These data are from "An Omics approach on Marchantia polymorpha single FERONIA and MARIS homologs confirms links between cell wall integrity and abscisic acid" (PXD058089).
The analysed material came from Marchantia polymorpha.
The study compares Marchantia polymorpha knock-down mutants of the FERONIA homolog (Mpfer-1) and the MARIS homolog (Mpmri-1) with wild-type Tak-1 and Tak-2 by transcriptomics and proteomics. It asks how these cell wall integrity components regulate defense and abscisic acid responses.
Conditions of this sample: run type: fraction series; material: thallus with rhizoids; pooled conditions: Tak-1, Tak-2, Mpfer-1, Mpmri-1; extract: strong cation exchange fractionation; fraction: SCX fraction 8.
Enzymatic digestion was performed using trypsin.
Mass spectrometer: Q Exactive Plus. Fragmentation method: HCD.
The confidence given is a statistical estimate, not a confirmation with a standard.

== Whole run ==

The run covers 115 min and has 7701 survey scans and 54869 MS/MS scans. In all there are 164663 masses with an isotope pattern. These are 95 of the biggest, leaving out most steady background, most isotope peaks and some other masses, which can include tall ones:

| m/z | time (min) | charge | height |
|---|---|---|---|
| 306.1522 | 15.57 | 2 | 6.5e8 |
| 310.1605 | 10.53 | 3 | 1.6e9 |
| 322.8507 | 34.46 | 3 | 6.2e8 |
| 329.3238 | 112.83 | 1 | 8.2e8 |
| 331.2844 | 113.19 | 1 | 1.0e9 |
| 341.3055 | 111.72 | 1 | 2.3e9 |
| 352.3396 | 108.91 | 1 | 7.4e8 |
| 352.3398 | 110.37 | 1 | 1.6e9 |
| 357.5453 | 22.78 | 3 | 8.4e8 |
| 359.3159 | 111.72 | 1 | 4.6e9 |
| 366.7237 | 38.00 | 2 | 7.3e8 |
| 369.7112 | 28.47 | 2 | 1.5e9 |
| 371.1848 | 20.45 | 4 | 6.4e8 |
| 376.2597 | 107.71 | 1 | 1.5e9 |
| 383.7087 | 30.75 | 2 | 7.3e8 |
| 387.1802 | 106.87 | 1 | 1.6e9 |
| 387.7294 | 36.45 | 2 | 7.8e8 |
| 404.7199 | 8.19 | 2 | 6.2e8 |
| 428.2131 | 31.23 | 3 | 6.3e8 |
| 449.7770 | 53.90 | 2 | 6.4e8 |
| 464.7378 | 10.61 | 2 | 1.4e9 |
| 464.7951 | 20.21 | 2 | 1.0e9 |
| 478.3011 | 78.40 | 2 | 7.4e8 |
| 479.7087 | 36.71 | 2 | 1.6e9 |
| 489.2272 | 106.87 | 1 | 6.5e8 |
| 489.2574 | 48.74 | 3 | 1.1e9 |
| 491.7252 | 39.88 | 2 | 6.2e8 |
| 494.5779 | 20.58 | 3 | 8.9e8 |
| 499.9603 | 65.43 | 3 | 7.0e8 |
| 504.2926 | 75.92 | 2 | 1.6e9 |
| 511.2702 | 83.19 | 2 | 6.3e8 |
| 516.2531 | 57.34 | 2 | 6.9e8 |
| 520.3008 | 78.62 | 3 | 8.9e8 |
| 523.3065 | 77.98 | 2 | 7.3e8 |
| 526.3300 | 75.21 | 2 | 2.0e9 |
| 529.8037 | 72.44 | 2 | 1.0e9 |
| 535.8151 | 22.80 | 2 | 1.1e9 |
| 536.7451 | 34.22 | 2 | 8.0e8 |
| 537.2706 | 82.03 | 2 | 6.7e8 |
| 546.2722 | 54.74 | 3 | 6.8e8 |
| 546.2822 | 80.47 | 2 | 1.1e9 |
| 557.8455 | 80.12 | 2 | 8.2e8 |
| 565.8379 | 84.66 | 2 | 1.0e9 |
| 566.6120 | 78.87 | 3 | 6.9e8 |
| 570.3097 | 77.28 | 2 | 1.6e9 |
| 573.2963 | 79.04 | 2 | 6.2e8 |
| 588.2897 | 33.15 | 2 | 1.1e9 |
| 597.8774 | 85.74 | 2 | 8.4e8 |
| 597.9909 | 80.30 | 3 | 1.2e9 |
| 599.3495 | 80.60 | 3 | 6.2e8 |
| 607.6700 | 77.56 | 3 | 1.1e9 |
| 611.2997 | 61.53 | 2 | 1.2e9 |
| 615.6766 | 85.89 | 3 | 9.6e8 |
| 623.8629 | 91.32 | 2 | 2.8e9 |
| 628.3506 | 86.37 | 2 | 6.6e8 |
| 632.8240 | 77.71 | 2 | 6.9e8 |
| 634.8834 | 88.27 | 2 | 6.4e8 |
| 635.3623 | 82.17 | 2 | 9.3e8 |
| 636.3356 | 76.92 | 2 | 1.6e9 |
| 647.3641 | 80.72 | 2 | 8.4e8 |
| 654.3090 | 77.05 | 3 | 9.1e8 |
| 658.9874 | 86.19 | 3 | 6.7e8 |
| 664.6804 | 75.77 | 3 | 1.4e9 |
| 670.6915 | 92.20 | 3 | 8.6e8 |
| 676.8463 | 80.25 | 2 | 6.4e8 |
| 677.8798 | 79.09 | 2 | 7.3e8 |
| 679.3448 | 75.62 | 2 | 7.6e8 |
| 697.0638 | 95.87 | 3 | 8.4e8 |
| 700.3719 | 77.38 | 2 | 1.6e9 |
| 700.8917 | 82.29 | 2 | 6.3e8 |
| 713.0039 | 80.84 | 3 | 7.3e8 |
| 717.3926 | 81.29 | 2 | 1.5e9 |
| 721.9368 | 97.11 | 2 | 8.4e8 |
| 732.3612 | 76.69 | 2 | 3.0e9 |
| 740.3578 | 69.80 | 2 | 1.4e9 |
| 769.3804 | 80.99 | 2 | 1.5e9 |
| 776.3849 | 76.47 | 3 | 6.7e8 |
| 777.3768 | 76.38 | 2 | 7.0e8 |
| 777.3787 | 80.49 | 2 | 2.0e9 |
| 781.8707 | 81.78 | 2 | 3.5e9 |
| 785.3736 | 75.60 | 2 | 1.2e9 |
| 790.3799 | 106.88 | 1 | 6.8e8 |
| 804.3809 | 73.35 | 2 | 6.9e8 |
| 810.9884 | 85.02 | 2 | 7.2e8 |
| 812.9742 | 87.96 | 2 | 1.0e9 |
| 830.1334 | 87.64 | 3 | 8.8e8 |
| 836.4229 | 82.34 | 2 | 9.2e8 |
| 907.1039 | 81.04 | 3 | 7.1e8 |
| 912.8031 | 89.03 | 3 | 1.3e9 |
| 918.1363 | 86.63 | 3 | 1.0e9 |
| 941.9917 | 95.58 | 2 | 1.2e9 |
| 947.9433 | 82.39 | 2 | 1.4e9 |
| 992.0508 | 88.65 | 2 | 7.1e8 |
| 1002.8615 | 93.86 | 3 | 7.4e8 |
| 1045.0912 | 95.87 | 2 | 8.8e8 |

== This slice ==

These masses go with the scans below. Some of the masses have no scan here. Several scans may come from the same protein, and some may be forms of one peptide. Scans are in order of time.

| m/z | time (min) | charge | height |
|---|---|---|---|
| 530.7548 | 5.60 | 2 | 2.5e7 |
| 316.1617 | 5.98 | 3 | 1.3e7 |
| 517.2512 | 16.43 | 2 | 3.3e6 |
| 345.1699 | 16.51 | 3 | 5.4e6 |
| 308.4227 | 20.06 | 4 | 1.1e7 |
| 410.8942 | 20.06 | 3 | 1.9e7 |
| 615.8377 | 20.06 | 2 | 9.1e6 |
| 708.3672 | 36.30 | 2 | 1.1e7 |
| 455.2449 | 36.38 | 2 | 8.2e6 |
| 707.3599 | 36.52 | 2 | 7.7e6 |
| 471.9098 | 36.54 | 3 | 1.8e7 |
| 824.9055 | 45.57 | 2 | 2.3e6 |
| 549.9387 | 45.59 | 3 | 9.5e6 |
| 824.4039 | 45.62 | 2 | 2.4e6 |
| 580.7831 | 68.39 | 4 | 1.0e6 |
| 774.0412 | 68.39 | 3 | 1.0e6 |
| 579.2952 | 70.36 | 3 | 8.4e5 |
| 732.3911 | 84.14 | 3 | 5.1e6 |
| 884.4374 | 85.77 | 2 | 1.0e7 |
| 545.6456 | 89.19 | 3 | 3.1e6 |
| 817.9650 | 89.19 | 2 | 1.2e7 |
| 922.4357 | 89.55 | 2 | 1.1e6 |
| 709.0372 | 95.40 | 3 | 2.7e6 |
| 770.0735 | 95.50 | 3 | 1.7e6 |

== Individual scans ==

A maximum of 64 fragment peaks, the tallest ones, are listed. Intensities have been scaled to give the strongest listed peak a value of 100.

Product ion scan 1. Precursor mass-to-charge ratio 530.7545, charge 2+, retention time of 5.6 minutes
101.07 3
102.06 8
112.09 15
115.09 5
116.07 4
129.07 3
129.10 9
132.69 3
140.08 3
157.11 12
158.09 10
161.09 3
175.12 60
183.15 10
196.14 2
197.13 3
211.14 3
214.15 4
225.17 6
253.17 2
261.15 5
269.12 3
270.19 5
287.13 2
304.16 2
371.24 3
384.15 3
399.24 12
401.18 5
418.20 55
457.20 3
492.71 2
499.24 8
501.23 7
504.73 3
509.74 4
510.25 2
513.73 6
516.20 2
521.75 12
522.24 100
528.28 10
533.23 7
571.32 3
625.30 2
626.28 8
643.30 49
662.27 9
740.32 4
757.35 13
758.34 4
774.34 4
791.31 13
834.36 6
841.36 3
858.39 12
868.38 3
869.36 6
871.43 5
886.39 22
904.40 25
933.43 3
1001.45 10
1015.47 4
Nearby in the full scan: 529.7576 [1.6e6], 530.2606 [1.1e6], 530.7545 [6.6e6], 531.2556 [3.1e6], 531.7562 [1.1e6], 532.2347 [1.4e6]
Fragment matches:
522.24	p-NH3^2+
175.12	y1
418.20	y3
643.30	b5
904.40	y7
886.39	b7
112.09	immonium R-NH3
757.35	b6
791.31	y6
858.39	a7
157.11	y1-H2O
399.24	b3
521.75	p-H2O^2+
528.28	b4
158.09	y1-NH3
662.27	y5
626.28	b5-NH3
102.06	immonium E
533.23	y4
869.36	b7-NH3
270.19	b2
401.18	y3-NH3
740.32	b6-NH3
371.24	a3
868.38	b7-H2O
516.20	y4-NH3
304.16	y2
287.13	y2-NH3
625.30	b5-H2O
253.17	b2-NH3
Putative IDs:
- RIEEDNER (prob. 99%)
Protein: UBA domain-containing protein (AXG93_2550s1560, A0A176VMJ1)

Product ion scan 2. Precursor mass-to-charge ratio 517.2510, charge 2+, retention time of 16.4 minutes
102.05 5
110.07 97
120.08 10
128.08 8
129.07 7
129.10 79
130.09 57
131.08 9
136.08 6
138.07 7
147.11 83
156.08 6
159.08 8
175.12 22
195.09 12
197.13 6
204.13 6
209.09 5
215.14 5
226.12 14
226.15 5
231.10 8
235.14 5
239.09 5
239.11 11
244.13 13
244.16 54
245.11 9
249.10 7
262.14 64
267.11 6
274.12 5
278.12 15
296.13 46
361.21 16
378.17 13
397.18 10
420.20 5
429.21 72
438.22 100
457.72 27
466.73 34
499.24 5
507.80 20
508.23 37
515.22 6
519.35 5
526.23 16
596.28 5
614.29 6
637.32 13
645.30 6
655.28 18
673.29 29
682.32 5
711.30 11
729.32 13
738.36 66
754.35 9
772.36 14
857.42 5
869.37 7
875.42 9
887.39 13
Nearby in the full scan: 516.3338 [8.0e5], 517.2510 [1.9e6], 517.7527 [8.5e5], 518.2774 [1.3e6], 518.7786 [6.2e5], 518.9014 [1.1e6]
Fragment matches:
438.22	y7^2+
110.07	immonium H
147.11	y1
129.10	y1-H2O
429.21	y7-H2O^2+
738.36	y6
262.14	y2
130.09	y1-NH3
296.13	b3
466.73	y8^2+
673.29	b6
457.72	y8-H2O^2+
655.28	b6-H2O
526.23	b5
361.21	y3
278.12	b3-H2O
772.36	b7
378.17	int(TEF)
637.32	y5
887.39	b8
244.13	y2-H2O
195.09	int(GH)
239.11	int(HT)
397.18	b4
120.08	immonium F
754.35	b7-H2O
875.42	y7
245.11	y2-NH3
131.08	a2
159.08	b2
231.10	int(TE)
869.37	b8-H2O
645.30	a6
515.22	int(HTEF)
102.05	immonium E
857.42	y7-H2O
Putative IDs:
- TGHTEFVDK (prob. 99%)
Protein: UBA domain-containing protein (AXG93_2550s1560, A0A176VMJ1)

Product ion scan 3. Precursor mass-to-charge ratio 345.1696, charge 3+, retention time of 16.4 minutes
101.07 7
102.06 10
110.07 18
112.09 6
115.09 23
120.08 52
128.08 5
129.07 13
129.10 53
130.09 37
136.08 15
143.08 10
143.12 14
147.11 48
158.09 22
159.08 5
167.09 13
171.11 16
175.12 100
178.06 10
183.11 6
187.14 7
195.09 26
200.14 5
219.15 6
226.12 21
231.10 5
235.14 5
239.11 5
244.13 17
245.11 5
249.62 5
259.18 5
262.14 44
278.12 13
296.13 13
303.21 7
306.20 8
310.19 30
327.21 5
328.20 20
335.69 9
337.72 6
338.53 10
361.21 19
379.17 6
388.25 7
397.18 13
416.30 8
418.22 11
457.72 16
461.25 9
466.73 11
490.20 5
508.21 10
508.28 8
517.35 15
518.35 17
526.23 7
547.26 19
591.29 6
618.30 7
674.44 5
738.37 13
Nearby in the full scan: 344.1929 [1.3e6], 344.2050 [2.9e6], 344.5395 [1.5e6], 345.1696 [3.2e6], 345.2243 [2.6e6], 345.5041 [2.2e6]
The same neutral mass as scan 2, at another charge and at about the same time. The peaks in common include that scan's b3, b4, b5, y1, y2, y3, y6 and y8^2+.
Fragment matches:
129.10	y1-H2O
120.08	immonium F
147.11	y1
262.14	y2
130.09	y1-NH3
361.21	y3
110.07	immonium H
244.13	y2-H2O
457.72	y8-H2O^2+
738.37	y6
397.18	b4
278.12	b3-H2O
296.13	b3
466.73	y8^2+
102.06	immonium E
508.21	b5-H2O
508.28	y4
526.23	b5
379.17	b4-H2O
159.08	b2
245.11	y2-NH3
Putative IDs:
- TGHTEFVDK (prob. 99%)
Protein: UBA domain-containing protein (AXG93_2550s1560, A0A176VMJ1)

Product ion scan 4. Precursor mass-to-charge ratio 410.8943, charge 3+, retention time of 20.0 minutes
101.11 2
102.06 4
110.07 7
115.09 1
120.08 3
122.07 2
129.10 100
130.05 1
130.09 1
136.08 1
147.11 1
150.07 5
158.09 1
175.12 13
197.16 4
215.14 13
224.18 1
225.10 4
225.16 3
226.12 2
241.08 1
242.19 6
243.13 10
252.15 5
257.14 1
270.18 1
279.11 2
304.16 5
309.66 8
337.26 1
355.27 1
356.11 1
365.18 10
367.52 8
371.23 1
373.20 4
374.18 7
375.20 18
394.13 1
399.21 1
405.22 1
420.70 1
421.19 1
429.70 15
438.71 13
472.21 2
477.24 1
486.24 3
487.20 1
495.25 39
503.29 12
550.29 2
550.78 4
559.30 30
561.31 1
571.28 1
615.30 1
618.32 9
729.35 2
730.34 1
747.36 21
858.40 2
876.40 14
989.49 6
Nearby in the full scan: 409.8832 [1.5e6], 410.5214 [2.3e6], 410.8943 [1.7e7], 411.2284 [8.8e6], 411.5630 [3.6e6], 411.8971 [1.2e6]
Fragment matches:
495.25	y8^2+
559.30	y9^2+
747.36	y6
375.20	y3
429.70	y7-H2O^2+
876.40	y7
215.14	int(LE-CO)
175.12	y1
438.71	y7^2+
503.29	y4
365.18	y6-H2O^2+
243.13	int(LE)
618.32	y5
309.66	y5^2+
374.18	y6^2+
242.19	b2
989.49	y8
304.16	y2
252.15	y4^2+
550.78	y9-NH3^2+
373.20	y9^3+
102.06	immonium E
225.16	b2-NH3
486.24	y8-H2O^2+
729.35	y6-H2O
858.40	y7-H2O
550.29	y9-H2O^2+
101.11	immonium K
158.09	y1-NH3
355.27	b3
487.20	int(LEED)
371.23	int(KLE)
337.26	b3-H2O
224.18	b2-H2O
Putative IDs:
- LKLEEDKAER (prob. 99%)
Protein: UBA domain-containing protein (AXG93_2550s1560, A0A176VMJ1)

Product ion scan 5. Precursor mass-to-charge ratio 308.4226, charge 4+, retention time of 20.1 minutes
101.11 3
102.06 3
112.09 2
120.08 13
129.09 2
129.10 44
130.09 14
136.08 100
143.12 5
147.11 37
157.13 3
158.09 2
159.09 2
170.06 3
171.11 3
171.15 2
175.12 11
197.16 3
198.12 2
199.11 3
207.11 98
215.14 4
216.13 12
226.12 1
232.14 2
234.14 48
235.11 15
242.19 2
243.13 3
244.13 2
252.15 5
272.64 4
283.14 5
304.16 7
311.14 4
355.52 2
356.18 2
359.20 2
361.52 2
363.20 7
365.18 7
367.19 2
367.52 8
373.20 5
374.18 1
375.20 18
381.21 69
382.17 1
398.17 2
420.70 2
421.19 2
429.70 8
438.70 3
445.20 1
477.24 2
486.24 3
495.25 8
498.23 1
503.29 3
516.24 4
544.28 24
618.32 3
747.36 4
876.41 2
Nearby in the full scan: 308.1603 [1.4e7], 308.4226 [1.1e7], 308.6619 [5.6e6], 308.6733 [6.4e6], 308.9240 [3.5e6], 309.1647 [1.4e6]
The same neutral mass as scan 4, in a different charge state and at about the same time. Recurring here: that scan's y4^2+, y5, y6, y6^2+, y7, y7^2+, y8^2+ and y9^3+.
Fragment matches:
234.14	b4-NH3^2+
375.20	y3
175.12	y1
495.25	y8^2+
429.70	y7-H2O^2+
365.18	y6-H2O^2+
304.16	y2
373.20	y9^3+
252.15	y4^2+
747.36	y6
618.32	y5
438.70	y7^2+
486.24	y8-H2O^2+
503.29	y4
102.06	immonium E
101.11	immonium K
876.41	y7
112.09	immonium R-NH3
242.19	b2
158.09	y1-NH3
374.18	y6^2+
Putative IDs:
- LKLEEDKAER (prob. 99%)
Protein: UBA domain-containing protein (AXG93_2550s1560, A0A176VMJ1)

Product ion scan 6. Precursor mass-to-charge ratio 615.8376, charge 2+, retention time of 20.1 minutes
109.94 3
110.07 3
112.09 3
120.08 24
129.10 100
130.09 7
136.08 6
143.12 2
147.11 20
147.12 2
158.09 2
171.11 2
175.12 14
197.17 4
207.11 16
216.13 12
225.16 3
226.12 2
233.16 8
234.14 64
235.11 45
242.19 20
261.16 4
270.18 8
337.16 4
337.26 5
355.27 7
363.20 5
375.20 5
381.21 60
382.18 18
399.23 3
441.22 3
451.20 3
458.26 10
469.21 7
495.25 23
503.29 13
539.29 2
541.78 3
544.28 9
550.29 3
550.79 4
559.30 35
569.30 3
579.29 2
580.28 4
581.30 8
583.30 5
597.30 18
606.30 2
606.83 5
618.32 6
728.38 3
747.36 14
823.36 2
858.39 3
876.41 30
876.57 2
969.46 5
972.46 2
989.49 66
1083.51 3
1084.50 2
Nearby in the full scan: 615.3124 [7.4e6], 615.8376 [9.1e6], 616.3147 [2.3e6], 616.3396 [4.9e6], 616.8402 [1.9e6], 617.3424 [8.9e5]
The same neutral mass as scan 4, in a different charge state and at about the same time. Recurring here: that scan's y3, y4, y5, y6, y7, y8, y8^2+ and y9^2+.
Fragment matches:
989.49	y8
559.30	y9^2+
876.41	y7
495.25	y8^2+
242.19	b2
747.36	y6
175.12	y1
503.29	y4
355.27	b3
618.32	y5
375.20	y3
337.26	b3-H2O
550.79	y9-NH3^2+
728.38	b6
550.29	y9-H2O^2+
858.39	y7-H2O
225.16	b2-NH3
112.09	immonium R-NH3
972.46	y8-NH3
158.09	y1-NH3
Putative IDs:
- LKLEEDKAER (prob. 99%)
Protein: UBA domain-containing protein (AXG93_2550s1560, A0A176VMJ1)

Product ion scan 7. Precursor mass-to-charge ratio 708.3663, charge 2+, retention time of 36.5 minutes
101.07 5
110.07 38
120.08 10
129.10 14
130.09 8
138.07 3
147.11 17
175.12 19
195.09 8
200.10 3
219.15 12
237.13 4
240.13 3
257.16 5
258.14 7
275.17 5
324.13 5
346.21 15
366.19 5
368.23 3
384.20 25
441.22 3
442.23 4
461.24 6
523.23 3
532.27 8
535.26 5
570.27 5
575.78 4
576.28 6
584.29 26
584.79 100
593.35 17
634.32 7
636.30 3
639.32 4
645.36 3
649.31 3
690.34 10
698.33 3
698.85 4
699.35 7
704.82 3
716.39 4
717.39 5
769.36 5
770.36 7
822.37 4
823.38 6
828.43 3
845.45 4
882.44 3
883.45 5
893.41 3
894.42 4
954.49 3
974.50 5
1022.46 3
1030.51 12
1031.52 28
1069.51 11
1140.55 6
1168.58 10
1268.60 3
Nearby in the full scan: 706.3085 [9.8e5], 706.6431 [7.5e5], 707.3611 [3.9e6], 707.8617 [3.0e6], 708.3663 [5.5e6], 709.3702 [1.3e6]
Fragment matches:
584.79	y11^2+ iso1
110.07	immonium H
1031.52	y10 iso1
584.29	y11^2+
384.20	b3
147.11	y1
346.21	y3
129.10	y1-H2O
1030.51	y10
219.15	a2
120.08	immonium F
532.27	y5
130.09	y1-NH3
258.14	y2-NH3
770.36	b7 iso1
461.24	y4
324.13	int(HGE)
275.17	y2
101.07	immonium Q
883.45	b8 iso1
366.19	b3-H2O
570.27	b5
769.36	b7
717.39	y7 iso1
257.16	y2-H2O
575.78	y11-NH3^2+
442.23	int(EQAL)
716.39	y7
645.36	y6
441.22	b4
882.44	b8
698.33	b6
Putative IDs:
- FVHGEQALADAQK with an M+2 precursor (prob. 99%)
Protein: Tyrosine--tRNA ligase (AXG93_4278s1140, A0A176W3P8)

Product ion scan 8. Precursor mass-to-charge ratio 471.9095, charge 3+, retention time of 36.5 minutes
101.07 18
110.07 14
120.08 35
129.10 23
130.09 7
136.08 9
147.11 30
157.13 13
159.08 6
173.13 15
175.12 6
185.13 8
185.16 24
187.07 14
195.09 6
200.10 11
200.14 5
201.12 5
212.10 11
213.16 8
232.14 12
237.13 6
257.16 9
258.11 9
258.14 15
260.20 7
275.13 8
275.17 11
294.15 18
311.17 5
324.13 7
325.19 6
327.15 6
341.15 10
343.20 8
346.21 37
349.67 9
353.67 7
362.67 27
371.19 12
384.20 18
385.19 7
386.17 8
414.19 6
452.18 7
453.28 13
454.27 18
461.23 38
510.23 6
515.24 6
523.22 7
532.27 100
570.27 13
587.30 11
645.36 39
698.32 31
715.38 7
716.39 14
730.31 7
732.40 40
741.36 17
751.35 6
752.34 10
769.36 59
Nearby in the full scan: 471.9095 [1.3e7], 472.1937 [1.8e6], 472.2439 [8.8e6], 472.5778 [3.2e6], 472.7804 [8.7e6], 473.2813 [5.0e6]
Fragment matches:
532.27	y5
769.36	b7
645.36	y6
461.23	y4
346.21	y3
120.08	immonium F
698.32	b6
147.11	y1
129.10	y1-H2O
101.07	immonium Q
384.20	b3
741.36	a7
258.14	y2-NH3
187.07	int(GE)
110.07	immonium H
716.39	y7
570.27	b5
157.13	int(AL-CO)
275.17	y2
200.10	int(QA)
752.34	b7-NH3
341.15	b6-NH3^2+
257.16	y2-H2O
258.11	int(EQ)
349.67	b6^2+
386.17	int(GEQA)
185.13	int(AL)
130.09	y1-NH3
385.19	b7^2+
324.13	int(HGE)
195.09	int(HG)
159.08	int(GE-CO)
751.35	b7-H2O
237.13	int(VH)
515.24	y5-NH3
Putative IDs:
- FVHGEQALADAQK (prob. 99%)
Protein: Tyrosine--tRNA ligase (AXG93_4278s1140, A0A176W3P8)

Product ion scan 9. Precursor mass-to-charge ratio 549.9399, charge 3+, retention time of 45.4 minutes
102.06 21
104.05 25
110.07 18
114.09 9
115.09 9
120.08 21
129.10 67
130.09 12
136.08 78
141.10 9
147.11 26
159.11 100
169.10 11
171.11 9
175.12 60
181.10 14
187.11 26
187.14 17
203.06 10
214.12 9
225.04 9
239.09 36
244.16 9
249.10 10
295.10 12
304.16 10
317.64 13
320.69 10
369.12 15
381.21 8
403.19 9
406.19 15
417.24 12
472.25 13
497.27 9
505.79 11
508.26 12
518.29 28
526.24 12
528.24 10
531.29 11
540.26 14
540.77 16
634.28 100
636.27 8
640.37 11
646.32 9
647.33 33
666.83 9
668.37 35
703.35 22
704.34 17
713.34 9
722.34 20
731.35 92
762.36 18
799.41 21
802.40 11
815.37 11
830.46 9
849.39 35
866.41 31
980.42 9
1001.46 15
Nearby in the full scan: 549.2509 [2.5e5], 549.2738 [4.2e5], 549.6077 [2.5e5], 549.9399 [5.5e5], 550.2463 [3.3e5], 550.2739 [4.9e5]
Fragment matches:
159.11	a2
731.35	y12^2+
175.12	y1
668.37	b6
849.39	y7
647.33	y5
518.29	y4
187.11	b2
104.05	immonium M
102.06	immonium E
799.41	b7
722.34	y12-H2O^2+
762.36	y6
540.77	y9^2+ iso1
1001.46	b9
540.26	y9^2+
472.25	b4
417.24	y3
640.37	a6
169.10	b2-H2O
304.16	y2
203.06	int(SD)
666.83	y11^2+
980.42	y8
Putative IDs:
- SVERPVMSDETIER (prob. 99%)
Protein: Tyrosine--tRNA ligase (AXG93_4278s1140, A0A176W3P8)

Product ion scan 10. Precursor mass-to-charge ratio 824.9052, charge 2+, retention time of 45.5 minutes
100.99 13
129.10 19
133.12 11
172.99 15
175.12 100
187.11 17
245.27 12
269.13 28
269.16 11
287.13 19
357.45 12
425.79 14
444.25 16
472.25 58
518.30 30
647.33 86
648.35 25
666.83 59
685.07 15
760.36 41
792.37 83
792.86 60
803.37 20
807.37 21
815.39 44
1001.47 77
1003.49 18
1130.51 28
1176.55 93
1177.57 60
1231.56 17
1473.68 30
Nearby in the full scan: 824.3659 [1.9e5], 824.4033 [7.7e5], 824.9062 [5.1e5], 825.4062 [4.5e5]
Fragment matches:
175.12	y1
1176.55	y10
647.33	y5
1001.47	b9
666.83	y11^2+
472.25	b4
815.39	p-H2O^2+
1473.68	b13
518.30	y4
1130.51	b10
287.13	y2-NH3
1231.56	b11
187.11	b2
444.25	a4
Putative IDs:
- SVERPVMSDETIER with an M+1 precursor (prob. 99%)
Protein: Tyrosine--tRNA ligase (AXG93_4278s1140, A0A176W3P8)

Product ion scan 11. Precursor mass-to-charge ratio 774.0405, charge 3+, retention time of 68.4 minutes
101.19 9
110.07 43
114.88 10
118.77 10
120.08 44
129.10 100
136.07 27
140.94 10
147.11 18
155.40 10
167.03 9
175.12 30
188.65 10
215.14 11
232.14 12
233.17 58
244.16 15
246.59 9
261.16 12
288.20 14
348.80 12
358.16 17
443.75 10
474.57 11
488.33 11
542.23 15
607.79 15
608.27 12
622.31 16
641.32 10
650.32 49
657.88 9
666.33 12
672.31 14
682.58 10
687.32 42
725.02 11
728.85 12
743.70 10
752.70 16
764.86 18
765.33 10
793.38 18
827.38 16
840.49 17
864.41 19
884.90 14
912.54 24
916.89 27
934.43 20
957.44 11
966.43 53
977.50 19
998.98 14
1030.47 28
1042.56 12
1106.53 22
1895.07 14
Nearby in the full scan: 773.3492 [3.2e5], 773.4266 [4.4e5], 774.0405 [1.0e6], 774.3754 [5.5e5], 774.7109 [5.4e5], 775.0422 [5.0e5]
Fragment matches:
233.17	a2
966.43	y16^2+
120.08	immonium F
110.07	immonium H
687.32	y17^3+
175.12	y1
1030.47	y17^2+
916.89	y15^2+
1106.53	y9
977.50	y8
864.41	y7
793.38	y6
622.31	y10^2+
607.79	b10^2+
884.90	y15-CH4SO^2+
288.20	y2
672.31	b11^2+
728.85	b12^2+
261.16	b2
957.44	y16-H2O^2+
725.02	y18^3+
488.33	b4
Putative IDs:
- FLKVDTDEEHELATQM[Oxidation]EIR (prob. 99%)
Protein: Thioredoxin domain-containing protein (AXG93_150s1000, A0A176WEU0)

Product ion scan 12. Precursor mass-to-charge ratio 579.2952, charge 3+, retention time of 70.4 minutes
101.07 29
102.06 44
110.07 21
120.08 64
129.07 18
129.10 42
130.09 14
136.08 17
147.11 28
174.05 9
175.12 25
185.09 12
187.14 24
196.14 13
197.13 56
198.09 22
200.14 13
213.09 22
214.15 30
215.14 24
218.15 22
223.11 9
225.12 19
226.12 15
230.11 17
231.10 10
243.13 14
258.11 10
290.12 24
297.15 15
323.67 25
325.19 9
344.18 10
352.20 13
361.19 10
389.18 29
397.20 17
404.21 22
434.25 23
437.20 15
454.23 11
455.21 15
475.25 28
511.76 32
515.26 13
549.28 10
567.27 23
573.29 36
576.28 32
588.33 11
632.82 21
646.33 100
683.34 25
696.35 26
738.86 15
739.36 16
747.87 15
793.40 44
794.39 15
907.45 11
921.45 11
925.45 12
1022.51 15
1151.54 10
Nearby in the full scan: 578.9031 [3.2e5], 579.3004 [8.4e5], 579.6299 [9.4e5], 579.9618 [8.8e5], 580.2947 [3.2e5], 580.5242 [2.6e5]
Fragment matches:
646.33	y5
120.08	immonium F
197.13	int(TL-H2O)
102.06	immonium E
793.40	y6
573.29	p-H2O^3+
576.28	y9^2+
511.76	y8^2+
214.15	a2
101.07	a1
696.35	b6-H2O
683.34	y11^2+
323.67	y5^2+
175.12	y1
215.14	int(TL)
187.14	int(TL-CO)
434.25	y3
567.27	y9-H2O^2+
213.09	int(PD)
632.82	y10^2+
225.12	b2-NH3
397.20	y6^2+
230.11	int(TQ)
739.36	y12-NH3^2+
747.87	y12^2+
455.21	b4-NH3
1022.51	y8
738.86	y12-H2O^2+
243.13	int(LE)
925.45	b8-H2O
185.09	int(PD-CO)
921.45	y7
454.23	b4-H2O
1151.54	y9
549.28	y4
231.10	int(ET)
344.18	int(LET)
Putative IDs:
- QLETLETQFPDKMR (prob. 99%)
Protein: Starch synthase, chloroplastic/amyloplastic (AXG93_1864s1130, A0A176WRS2)

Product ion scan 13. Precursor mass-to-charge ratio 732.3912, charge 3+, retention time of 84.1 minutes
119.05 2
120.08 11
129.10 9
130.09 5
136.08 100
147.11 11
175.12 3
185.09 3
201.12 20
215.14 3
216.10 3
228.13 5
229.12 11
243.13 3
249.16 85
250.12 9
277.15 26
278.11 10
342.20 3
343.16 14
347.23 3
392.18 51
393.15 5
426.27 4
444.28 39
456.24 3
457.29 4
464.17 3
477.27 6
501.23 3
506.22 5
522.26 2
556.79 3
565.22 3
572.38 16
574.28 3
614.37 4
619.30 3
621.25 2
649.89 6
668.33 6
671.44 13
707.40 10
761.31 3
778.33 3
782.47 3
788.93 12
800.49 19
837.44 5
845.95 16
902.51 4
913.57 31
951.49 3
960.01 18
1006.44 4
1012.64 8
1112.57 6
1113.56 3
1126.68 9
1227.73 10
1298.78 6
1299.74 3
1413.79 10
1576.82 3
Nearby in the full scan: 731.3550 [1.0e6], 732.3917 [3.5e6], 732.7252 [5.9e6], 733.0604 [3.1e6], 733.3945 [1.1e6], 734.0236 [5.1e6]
Fragment matches:
136.08	immonium Y
249.16	a2
392.18	b3
444.28	y4
913.57	y8
277.15	b2
201.12	int(SL)
800.49	y7
960.01	y17^2+
572.38	y5
845.95	y15^2+
343.16	int(DIN)
671.44	y6
788.93	y14^2+
229.12	int(LD)
147.11	y1
707.40	y13^2+
278.11	int(NY)
1227.73	y11
1413.79	y13
1126.68	y10
250.12	int(NY-CO)
129.10	y1-H2O
1012.64	y9
649.89	y12^2+
837.44	y15-NH3^2+
130.09	y1-NH3
228.13	int(IN)
457.29	y8^2+
426.27	y4-H2O
614.37	y11^2+
951.49	y17-NH3^2+
216.10	int(TN)
215.14	int(LE-CO)
243.13	int(LE)
185.09	int(PS)
342.20	int(LDI)
782.47	y7-H2O
464.17	int(NYDA)
456.24	int(LDIN)
347.23	y3
619.30	b5
Putative IDs:
- YLDINYDATNVLEVKPSLK (prob. 99%)
Protein: Starch synthase, chloroplastic/amyloplastic (AXG93_1864s1130, A0A176WRS2)

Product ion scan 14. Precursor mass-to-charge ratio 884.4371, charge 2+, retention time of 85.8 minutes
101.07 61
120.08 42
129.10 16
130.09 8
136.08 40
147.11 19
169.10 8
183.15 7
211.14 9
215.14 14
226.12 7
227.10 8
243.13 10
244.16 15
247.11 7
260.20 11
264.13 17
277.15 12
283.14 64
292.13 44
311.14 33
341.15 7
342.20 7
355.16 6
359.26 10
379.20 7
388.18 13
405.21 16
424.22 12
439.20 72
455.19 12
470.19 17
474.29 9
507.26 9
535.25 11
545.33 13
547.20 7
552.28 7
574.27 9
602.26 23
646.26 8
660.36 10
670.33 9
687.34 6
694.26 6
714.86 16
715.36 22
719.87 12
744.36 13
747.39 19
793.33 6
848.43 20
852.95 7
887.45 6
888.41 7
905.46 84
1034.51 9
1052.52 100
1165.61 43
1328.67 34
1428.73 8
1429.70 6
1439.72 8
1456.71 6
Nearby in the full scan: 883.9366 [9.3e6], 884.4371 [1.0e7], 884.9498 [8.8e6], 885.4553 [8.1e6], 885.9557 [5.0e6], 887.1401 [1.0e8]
Fragment matches:
1052.52	y10
905.46	y9
439.20	b3
283.14	a2
101.07	immonium Q
292.13	int(YQ)
1165.61	y11
120.08	immonium F
136.08	immonium Y
1328.67	y12
311.14	b2
602.26	b4
848.43	y8
747.39	y7
147.11	y1
264.13	int(YQ-CO)
129.10	y1-H2O
405.21	int(QYL)
545.33	y5
719.87	y13-H2O^2+
424.22	int(YLF)
455.19	int(YQY)
277.15	int(YL)
260.20	y2
660.36	y6
359.26	y3
574.27	a4
474.29	y4
1034.51	y10-H2O
130.09	y1-NH3
552.28	int(QYLF)
887.45	y9-H2O
Putative IDs:
- FYQYLFGTSDADVIK with an M+1 precursor (prob. 99%)
Protein: Tyrosine--tRNA ligase (AXG93_4278s1140, A0A176W3P8)

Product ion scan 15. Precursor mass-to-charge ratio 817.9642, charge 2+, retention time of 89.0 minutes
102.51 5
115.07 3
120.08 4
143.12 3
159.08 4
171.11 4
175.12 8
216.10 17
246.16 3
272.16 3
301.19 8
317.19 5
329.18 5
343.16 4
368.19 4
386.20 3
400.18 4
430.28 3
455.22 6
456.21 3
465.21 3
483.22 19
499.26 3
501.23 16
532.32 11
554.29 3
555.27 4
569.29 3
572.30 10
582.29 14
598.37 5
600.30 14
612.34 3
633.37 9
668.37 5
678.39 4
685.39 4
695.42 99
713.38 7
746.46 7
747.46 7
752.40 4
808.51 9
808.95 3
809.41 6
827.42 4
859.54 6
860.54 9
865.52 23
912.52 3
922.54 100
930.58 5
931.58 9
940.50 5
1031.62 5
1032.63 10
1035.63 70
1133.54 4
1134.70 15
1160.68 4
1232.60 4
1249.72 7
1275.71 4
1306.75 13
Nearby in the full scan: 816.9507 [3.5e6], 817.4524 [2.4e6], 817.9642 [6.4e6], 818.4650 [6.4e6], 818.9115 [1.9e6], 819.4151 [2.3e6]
Fragment matches:
922.54	y10
695.42	y7
1035.63	y11
865.52	y9
483.22	b6-H2O
216.10	b3
501.23	b6
1134.70	y12
600.30	b7
582.29	b7-H2O
1306.75	y14
572.30	a7
808.51	y8
301.19	a4
175.12	y1
713.38	b8
1249.72	y13
809.41	b10-H2O
940.50	b11
598.37	y6
317.19	y3
329.18	b4
827.42	b10
343.16	int(GLGD)
171.11	int(GL)
752.40	b9-H2O
368.19	b5-H2O
678.39	y7-NH3
159.08	b2
246.16	y2
808.95	p-H2O^2+
430.28	y4
143.12	int(GL-CO)
912.52	a11
386.20	b5
Putative IDs:
- TGGLGDVLGGLPPALAAR (prob. 99%)
Protein: Starch synthase, chloroplastic/amyloplastic (AXG93_1864s1130, A0A176WRS2)

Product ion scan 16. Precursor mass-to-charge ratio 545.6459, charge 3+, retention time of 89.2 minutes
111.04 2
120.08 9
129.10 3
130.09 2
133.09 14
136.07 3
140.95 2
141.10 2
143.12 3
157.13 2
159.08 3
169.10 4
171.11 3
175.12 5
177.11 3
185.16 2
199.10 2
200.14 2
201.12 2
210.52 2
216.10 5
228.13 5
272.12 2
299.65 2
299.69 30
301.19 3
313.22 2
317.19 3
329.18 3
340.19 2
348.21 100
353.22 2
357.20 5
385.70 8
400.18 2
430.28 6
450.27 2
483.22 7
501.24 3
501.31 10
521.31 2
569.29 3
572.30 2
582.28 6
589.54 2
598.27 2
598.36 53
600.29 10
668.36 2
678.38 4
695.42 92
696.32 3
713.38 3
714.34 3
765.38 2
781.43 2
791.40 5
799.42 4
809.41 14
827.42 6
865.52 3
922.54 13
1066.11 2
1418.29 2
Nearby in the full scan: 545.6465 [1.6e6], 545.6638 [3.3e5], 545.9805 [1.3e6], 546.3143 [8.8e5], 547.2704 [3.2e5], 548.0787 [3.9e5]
The same neutral mass as scan 15, at another charge and at about the same time. The peaks in common include that scan's b10, y1, y3, y4, y6, y7, y9 and y10.
Fragment matches:
348.21	y7^2+
695.42	y7
598.36	y6
299.69	y6^2+
809.41	b10-H2O
922.54	y10
600.29	b7
501.31	y5
483.22	b6-H2O
827.42	b10
430.28	y4
582.28	b7-H2O
216.10	b3
175.12	y1
228.13	int(GGL)
169.10	int(PA)
678.38	y7-NH3
713.38	b8
301.19	a4
143.12	int(GL-CO)
865.52	y9
159.08	b2
317.19	y3
329.18	b4
171.11	int(GL)
521.31	int(PPALAA)
572.30	a7
272.12	int(GDV)
353.22	int(PALA)
450.27	int(PPALA)
141.10	int(PA-CO)
Putative IDs:
- TGGLGDVLGGLPPALAAR (prob. 99%)
Protein: Starch synthase, chloroplastic/amyloplastic (AXG93_1864s1130, A0A176WRS2)

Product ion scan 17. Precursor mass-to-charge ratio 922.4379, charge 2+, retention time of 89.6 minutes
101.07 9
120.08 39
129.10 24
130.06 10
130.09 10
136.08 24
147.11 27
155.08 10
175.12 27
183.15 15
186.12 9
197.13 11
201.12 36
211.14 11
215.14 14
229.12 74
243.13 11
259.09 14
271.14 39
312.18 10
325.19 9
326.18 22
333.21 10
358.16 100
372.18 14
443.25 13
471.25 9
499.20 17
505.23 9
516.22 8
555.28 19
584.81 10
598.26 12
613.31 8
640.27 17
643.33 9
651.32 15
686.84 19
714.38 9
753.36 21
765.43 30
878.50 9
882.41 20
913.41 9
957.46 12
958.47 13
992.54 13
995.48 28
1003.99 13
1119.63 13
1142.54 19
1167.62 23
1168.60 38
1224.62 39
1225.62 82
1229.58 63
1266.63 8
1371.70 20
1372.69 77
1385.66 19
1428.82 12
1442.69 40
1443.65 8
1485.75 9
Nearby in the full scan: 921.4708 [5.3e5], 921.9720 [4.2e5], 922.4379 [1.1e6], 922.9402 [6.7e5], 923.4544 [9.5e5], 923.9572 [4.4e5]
Fragment matches:
1229.58	y10
1442.69	y13
120.08	immonium F
271.14	b3
995.48	y8
147.11	y1
129.10	a2
753.36	y6
882.41	y7
1142.54	y9
1385.66	y12
499.20	b6-NH3
640.27	y5
598.26	b7-NH3
130.09	y1-NH3
516.22	b6
Putative IDs:
- VGNMGGVSFLELC[Carbamidomethyl]GFEK (prob. 99%)
Protein: UBA domain-containing protein (AXG93_2550s1560, A0A176VMJ1)

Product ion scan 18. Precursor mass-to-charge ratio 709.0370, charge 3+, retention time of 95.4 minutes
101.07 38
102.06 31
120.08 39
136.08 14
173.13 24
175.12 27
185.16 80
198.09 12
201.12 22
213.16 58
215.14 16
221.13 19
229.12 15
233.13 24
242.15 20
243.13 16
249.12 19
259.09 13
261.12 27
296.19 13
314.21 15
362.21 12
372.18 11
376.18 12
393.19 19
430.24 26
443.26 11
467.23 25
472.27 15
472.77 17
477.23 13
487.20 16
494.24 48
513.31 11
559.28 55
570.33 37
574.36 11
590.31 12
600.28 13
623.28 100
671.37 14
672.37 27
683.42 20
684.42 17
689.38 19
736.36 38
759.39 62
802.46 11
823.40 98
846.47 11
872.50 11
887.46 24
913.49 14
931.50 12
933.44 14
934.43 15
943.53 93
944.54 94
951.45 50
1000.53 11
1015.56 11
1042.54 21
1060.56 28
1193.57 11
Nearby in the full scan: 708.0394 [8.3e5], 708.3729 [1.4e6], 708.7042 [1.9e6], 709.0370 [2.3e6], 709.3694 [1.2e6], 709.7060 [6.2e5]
Fragment matches:
623.28	y5
823.40	y7
185.16	a2
759.39	y7-CH4SO
213.16	b2
559.28	y5-CH4SO
951.45	y8
494.24	y4
120.08	immonium F
101.07	immonium Q
736.36	y6
102.06	immonium E
1060.56	b9
672.37	y6-CH4SO
175.12	y1
430.24	y4-CH4SO
467.23	y8-H2O^2+
173.13	int(SI-CO)
887.46	y8-CH4SO
201.12	int(SI)
1042.54	b9-H2O
242.15	int(IQ)
221.13	int(TF-CO)
689.38	b6
249.12	int(TF)
393.19	y3
215.14	int(LT)
243.13	int(LE)
487.20	int(DLEE)
934.43	y8-NH3
314.21	b3
229.12	int(LD)
671.37	b6-H2O
933.44	y8-H2O
477.23	int(TFLD)
259.09	int(EE)
296.19	b3-H2O
362.21	int(LTF)
376.18	int(FLD)
372.18	int(LEE)
1193.57	y10
574.36	b5
443.26	b4-H2O
1000.53	y9-CH4SO
Putative IDs:
- VLTFLDLEEIQSIETAM[Oxidation]R with an M+1 precursor (prob. 99%)
Protein: Tyrosine--tRNA ligase (AXG93_4278s1140, A0A176W3P8)

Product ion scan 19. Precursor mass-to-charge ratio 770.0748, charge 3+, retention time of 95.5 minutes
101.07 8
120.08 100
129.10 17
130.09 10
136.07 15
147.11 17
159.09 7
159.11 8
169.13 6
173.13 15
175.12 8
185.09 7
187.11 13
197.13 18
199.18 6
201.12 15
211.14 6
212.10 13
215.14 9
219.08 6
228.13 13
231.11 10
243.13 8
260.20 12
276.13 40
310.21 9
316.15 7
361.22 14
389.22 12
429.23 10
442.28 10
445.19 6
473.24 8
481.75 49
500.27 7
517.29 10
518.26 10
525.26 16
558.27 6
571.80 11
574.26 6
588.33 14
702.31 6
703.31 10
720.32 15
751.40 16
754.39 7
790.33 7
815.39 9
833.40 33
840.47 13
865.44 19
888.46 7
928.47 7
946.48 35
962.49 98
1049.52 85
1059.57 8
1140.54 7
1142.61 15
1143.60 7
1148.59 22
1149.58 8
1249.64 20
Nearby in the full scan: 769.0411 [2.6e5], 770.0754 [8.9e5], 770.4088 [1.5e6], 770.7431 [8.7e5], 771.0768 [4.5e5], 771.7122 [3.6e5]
Fragment matches:
120.08	immonium F
962.49	y8
1049.52	y9
481.75	y8^2+
276.13	b3
946.48	b9
833.40	b8
1148.59	y10
1249.64	y11
865.44	y7
197.13	int(LT-H2O)
147.11	y1
129.10	y1-H2O
525.26	y9^2+
751.40	y6
173.13	int(TV-CO)
201.12	int(TV)
720.32	b7
1142.61	b11-H2O
136.07	immonium Y
361.22	a4
588.33	y5
187.11	int(VS)
212.10	int(PN)
260.20	y2
389.22	b4
518.26	b5
429.23	int(SDIL)
703.31	int(PNYAQE)
130.09	y1-NH3
517.29	y4
215.14	int(LT)
815.39	b8-H2O
243.13	int(LE)
159.11	int(VS-CO)
1059.57	b10
101.07	a2
473.24	y8-NH3^2+
316.15	int(SDI)
500.27	y4-NH3
185.09	int(SP)
928.47	b9-H2O
445.19	int(LESD)
702.31	b7-H2O
574.26	int(PNYAQ)
Putative IDs:
- AGFLESDILLTVSPNYAQELK (prob. 99%)
Protein: Starch synthase, chloroplastic/amyloplastic (AXG93_1864s1130, A0A176WRS2)

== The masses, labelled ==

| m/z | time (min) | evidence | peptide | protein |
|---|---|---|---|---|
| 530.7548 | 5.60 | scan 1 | RIEEDNER | UBA domain-containing protein (A0A176VMJ1) |
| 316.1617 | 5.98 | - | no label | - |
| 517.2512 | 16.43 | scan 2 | TGHTEFVDK | UBA domain-containing protein (A0A176VMJ1) |
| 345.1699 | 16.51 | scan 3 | TGHTEFVDK | UBA domain-containing protein (A0A176VMJ1) |
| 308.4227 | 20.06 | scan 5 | LKLEEDKAER | UBA domain-containing protein (A0A176VMJ1) |
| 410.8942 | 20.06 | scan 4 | LKLEEDKAER | UBA domain-containing protein (A0A176VMJ1) |
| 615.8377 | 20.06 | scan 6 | LKLEEDKAER | UBA domain-containing protein (A0A176VMJ1) |
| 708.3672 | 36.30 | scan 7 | FVHGEQALADAQK with an M+2 precursor | Tyrosine--tRNA ligase (A0A176W3P8) |
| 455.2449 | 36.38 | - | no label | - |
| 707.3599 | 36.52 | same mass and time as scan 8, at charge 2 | FVHGEQALADAQK | Tyrosine--tRNA ligase (A0A176W3P8) |
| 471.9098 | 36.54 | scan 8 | FVHGEQALADAQK | Tyrosine--tRNA ligase (A0A176W3P8) |
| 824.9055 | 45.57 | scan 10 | SVERPVMSDETIER with an M+1 precursor | Tyrosine--tRNA ligase (A0A176W3P8) |
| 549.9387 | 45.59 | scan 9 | SVERPVMSDETIER | Tyrosine--tRNA ligase (A0A176W3P8) |
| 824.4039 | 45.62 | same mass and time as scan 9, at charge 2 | SVERPVMSDETIER | Tyrosine--tRNA ligase (A0A176W3P8) |
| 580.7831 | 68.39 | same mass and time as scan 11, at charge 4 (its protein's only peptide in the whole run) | FLKVDTDEEHELATQM[Oxidation]EIR | Thioredoxin domain-containing protein (A0A176WEU0) (rests on one peptide) |
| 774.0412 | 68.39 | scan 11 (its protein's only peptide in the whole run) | FLKVDTDEEHELATQM[Oxidation]EIR | Thioredoxin domain-containing protein (A0A176WEU0) (rests on one peptide) |
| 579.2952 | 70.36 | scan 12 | QLETLETQFPDKMR | Starch synthase, chloroplastic/amyloplastic (A0A176WRS2) |
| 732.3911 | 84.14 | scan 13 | YLDINYDATNVLEVKPSLK | Starch synthase, chloroplastic/amyloplastic (A0A176WRS2) |
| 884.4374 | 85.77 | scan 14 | FYQYLFGTSDADVIK with an M+1 precursor | Tyrosine--tRNA ligase (A0A176W3P8) |
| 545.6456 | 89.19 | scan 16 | TGGLGDVLGGLPPALAAR | Starch synthase, chloroplastic/amyloplastic (A0A176WRS2) |
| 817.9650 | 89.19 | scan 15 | TGGLGDVLGGLPPALAAR | Starch synthase, chloroplastic/amyloplastic (A0A176WRS2) |
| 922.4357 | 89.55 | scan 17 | VGNMGGVSFLELC[Carbamidomethyl]GFEK | UBA domain-containing protein (A0A176VMJ1) |
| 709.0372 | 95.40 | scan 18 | VLTFLDLEEIQSIETAM[Oxidation]R with an M+1 precursor | Tyrosine--tRNA ligase (A0A176W3P8) |
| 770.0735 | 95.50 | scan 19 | AGFLESDILLTVSPNYAQELK | Starch synthase, chloroplastic/amyloplastic (A0A176WRS2) |

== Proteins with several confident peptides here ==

- Scans 1, 2, 3, 4, 5, 6 and 17: 4 peptides of UBA domain-containing protein (AXG93_2550s1560, A0A176VMJ1). These scans cover residues 65-73, 256-263, 286-295 and 391-407 of its 445 residues.
- Scans 7, 8, 9, 10, 14 and 18: 4 peptides of Tyrosine--tRNA ligase (AXG93_4278s1140, A0A176W3P8). These scans cover residues 221-234, 400-414, 418-435 and 455-467 of its 652 residues.
- Scans 12, 13, 15, 16 and 19: 4 peptides of Starch synthase, chloroplastic/amyloplastic (AXG93_1864s1130, A0A176WRS2). These scans cover residues 105-122, 317-337, 374-392 and 452-465 of its 617 residues.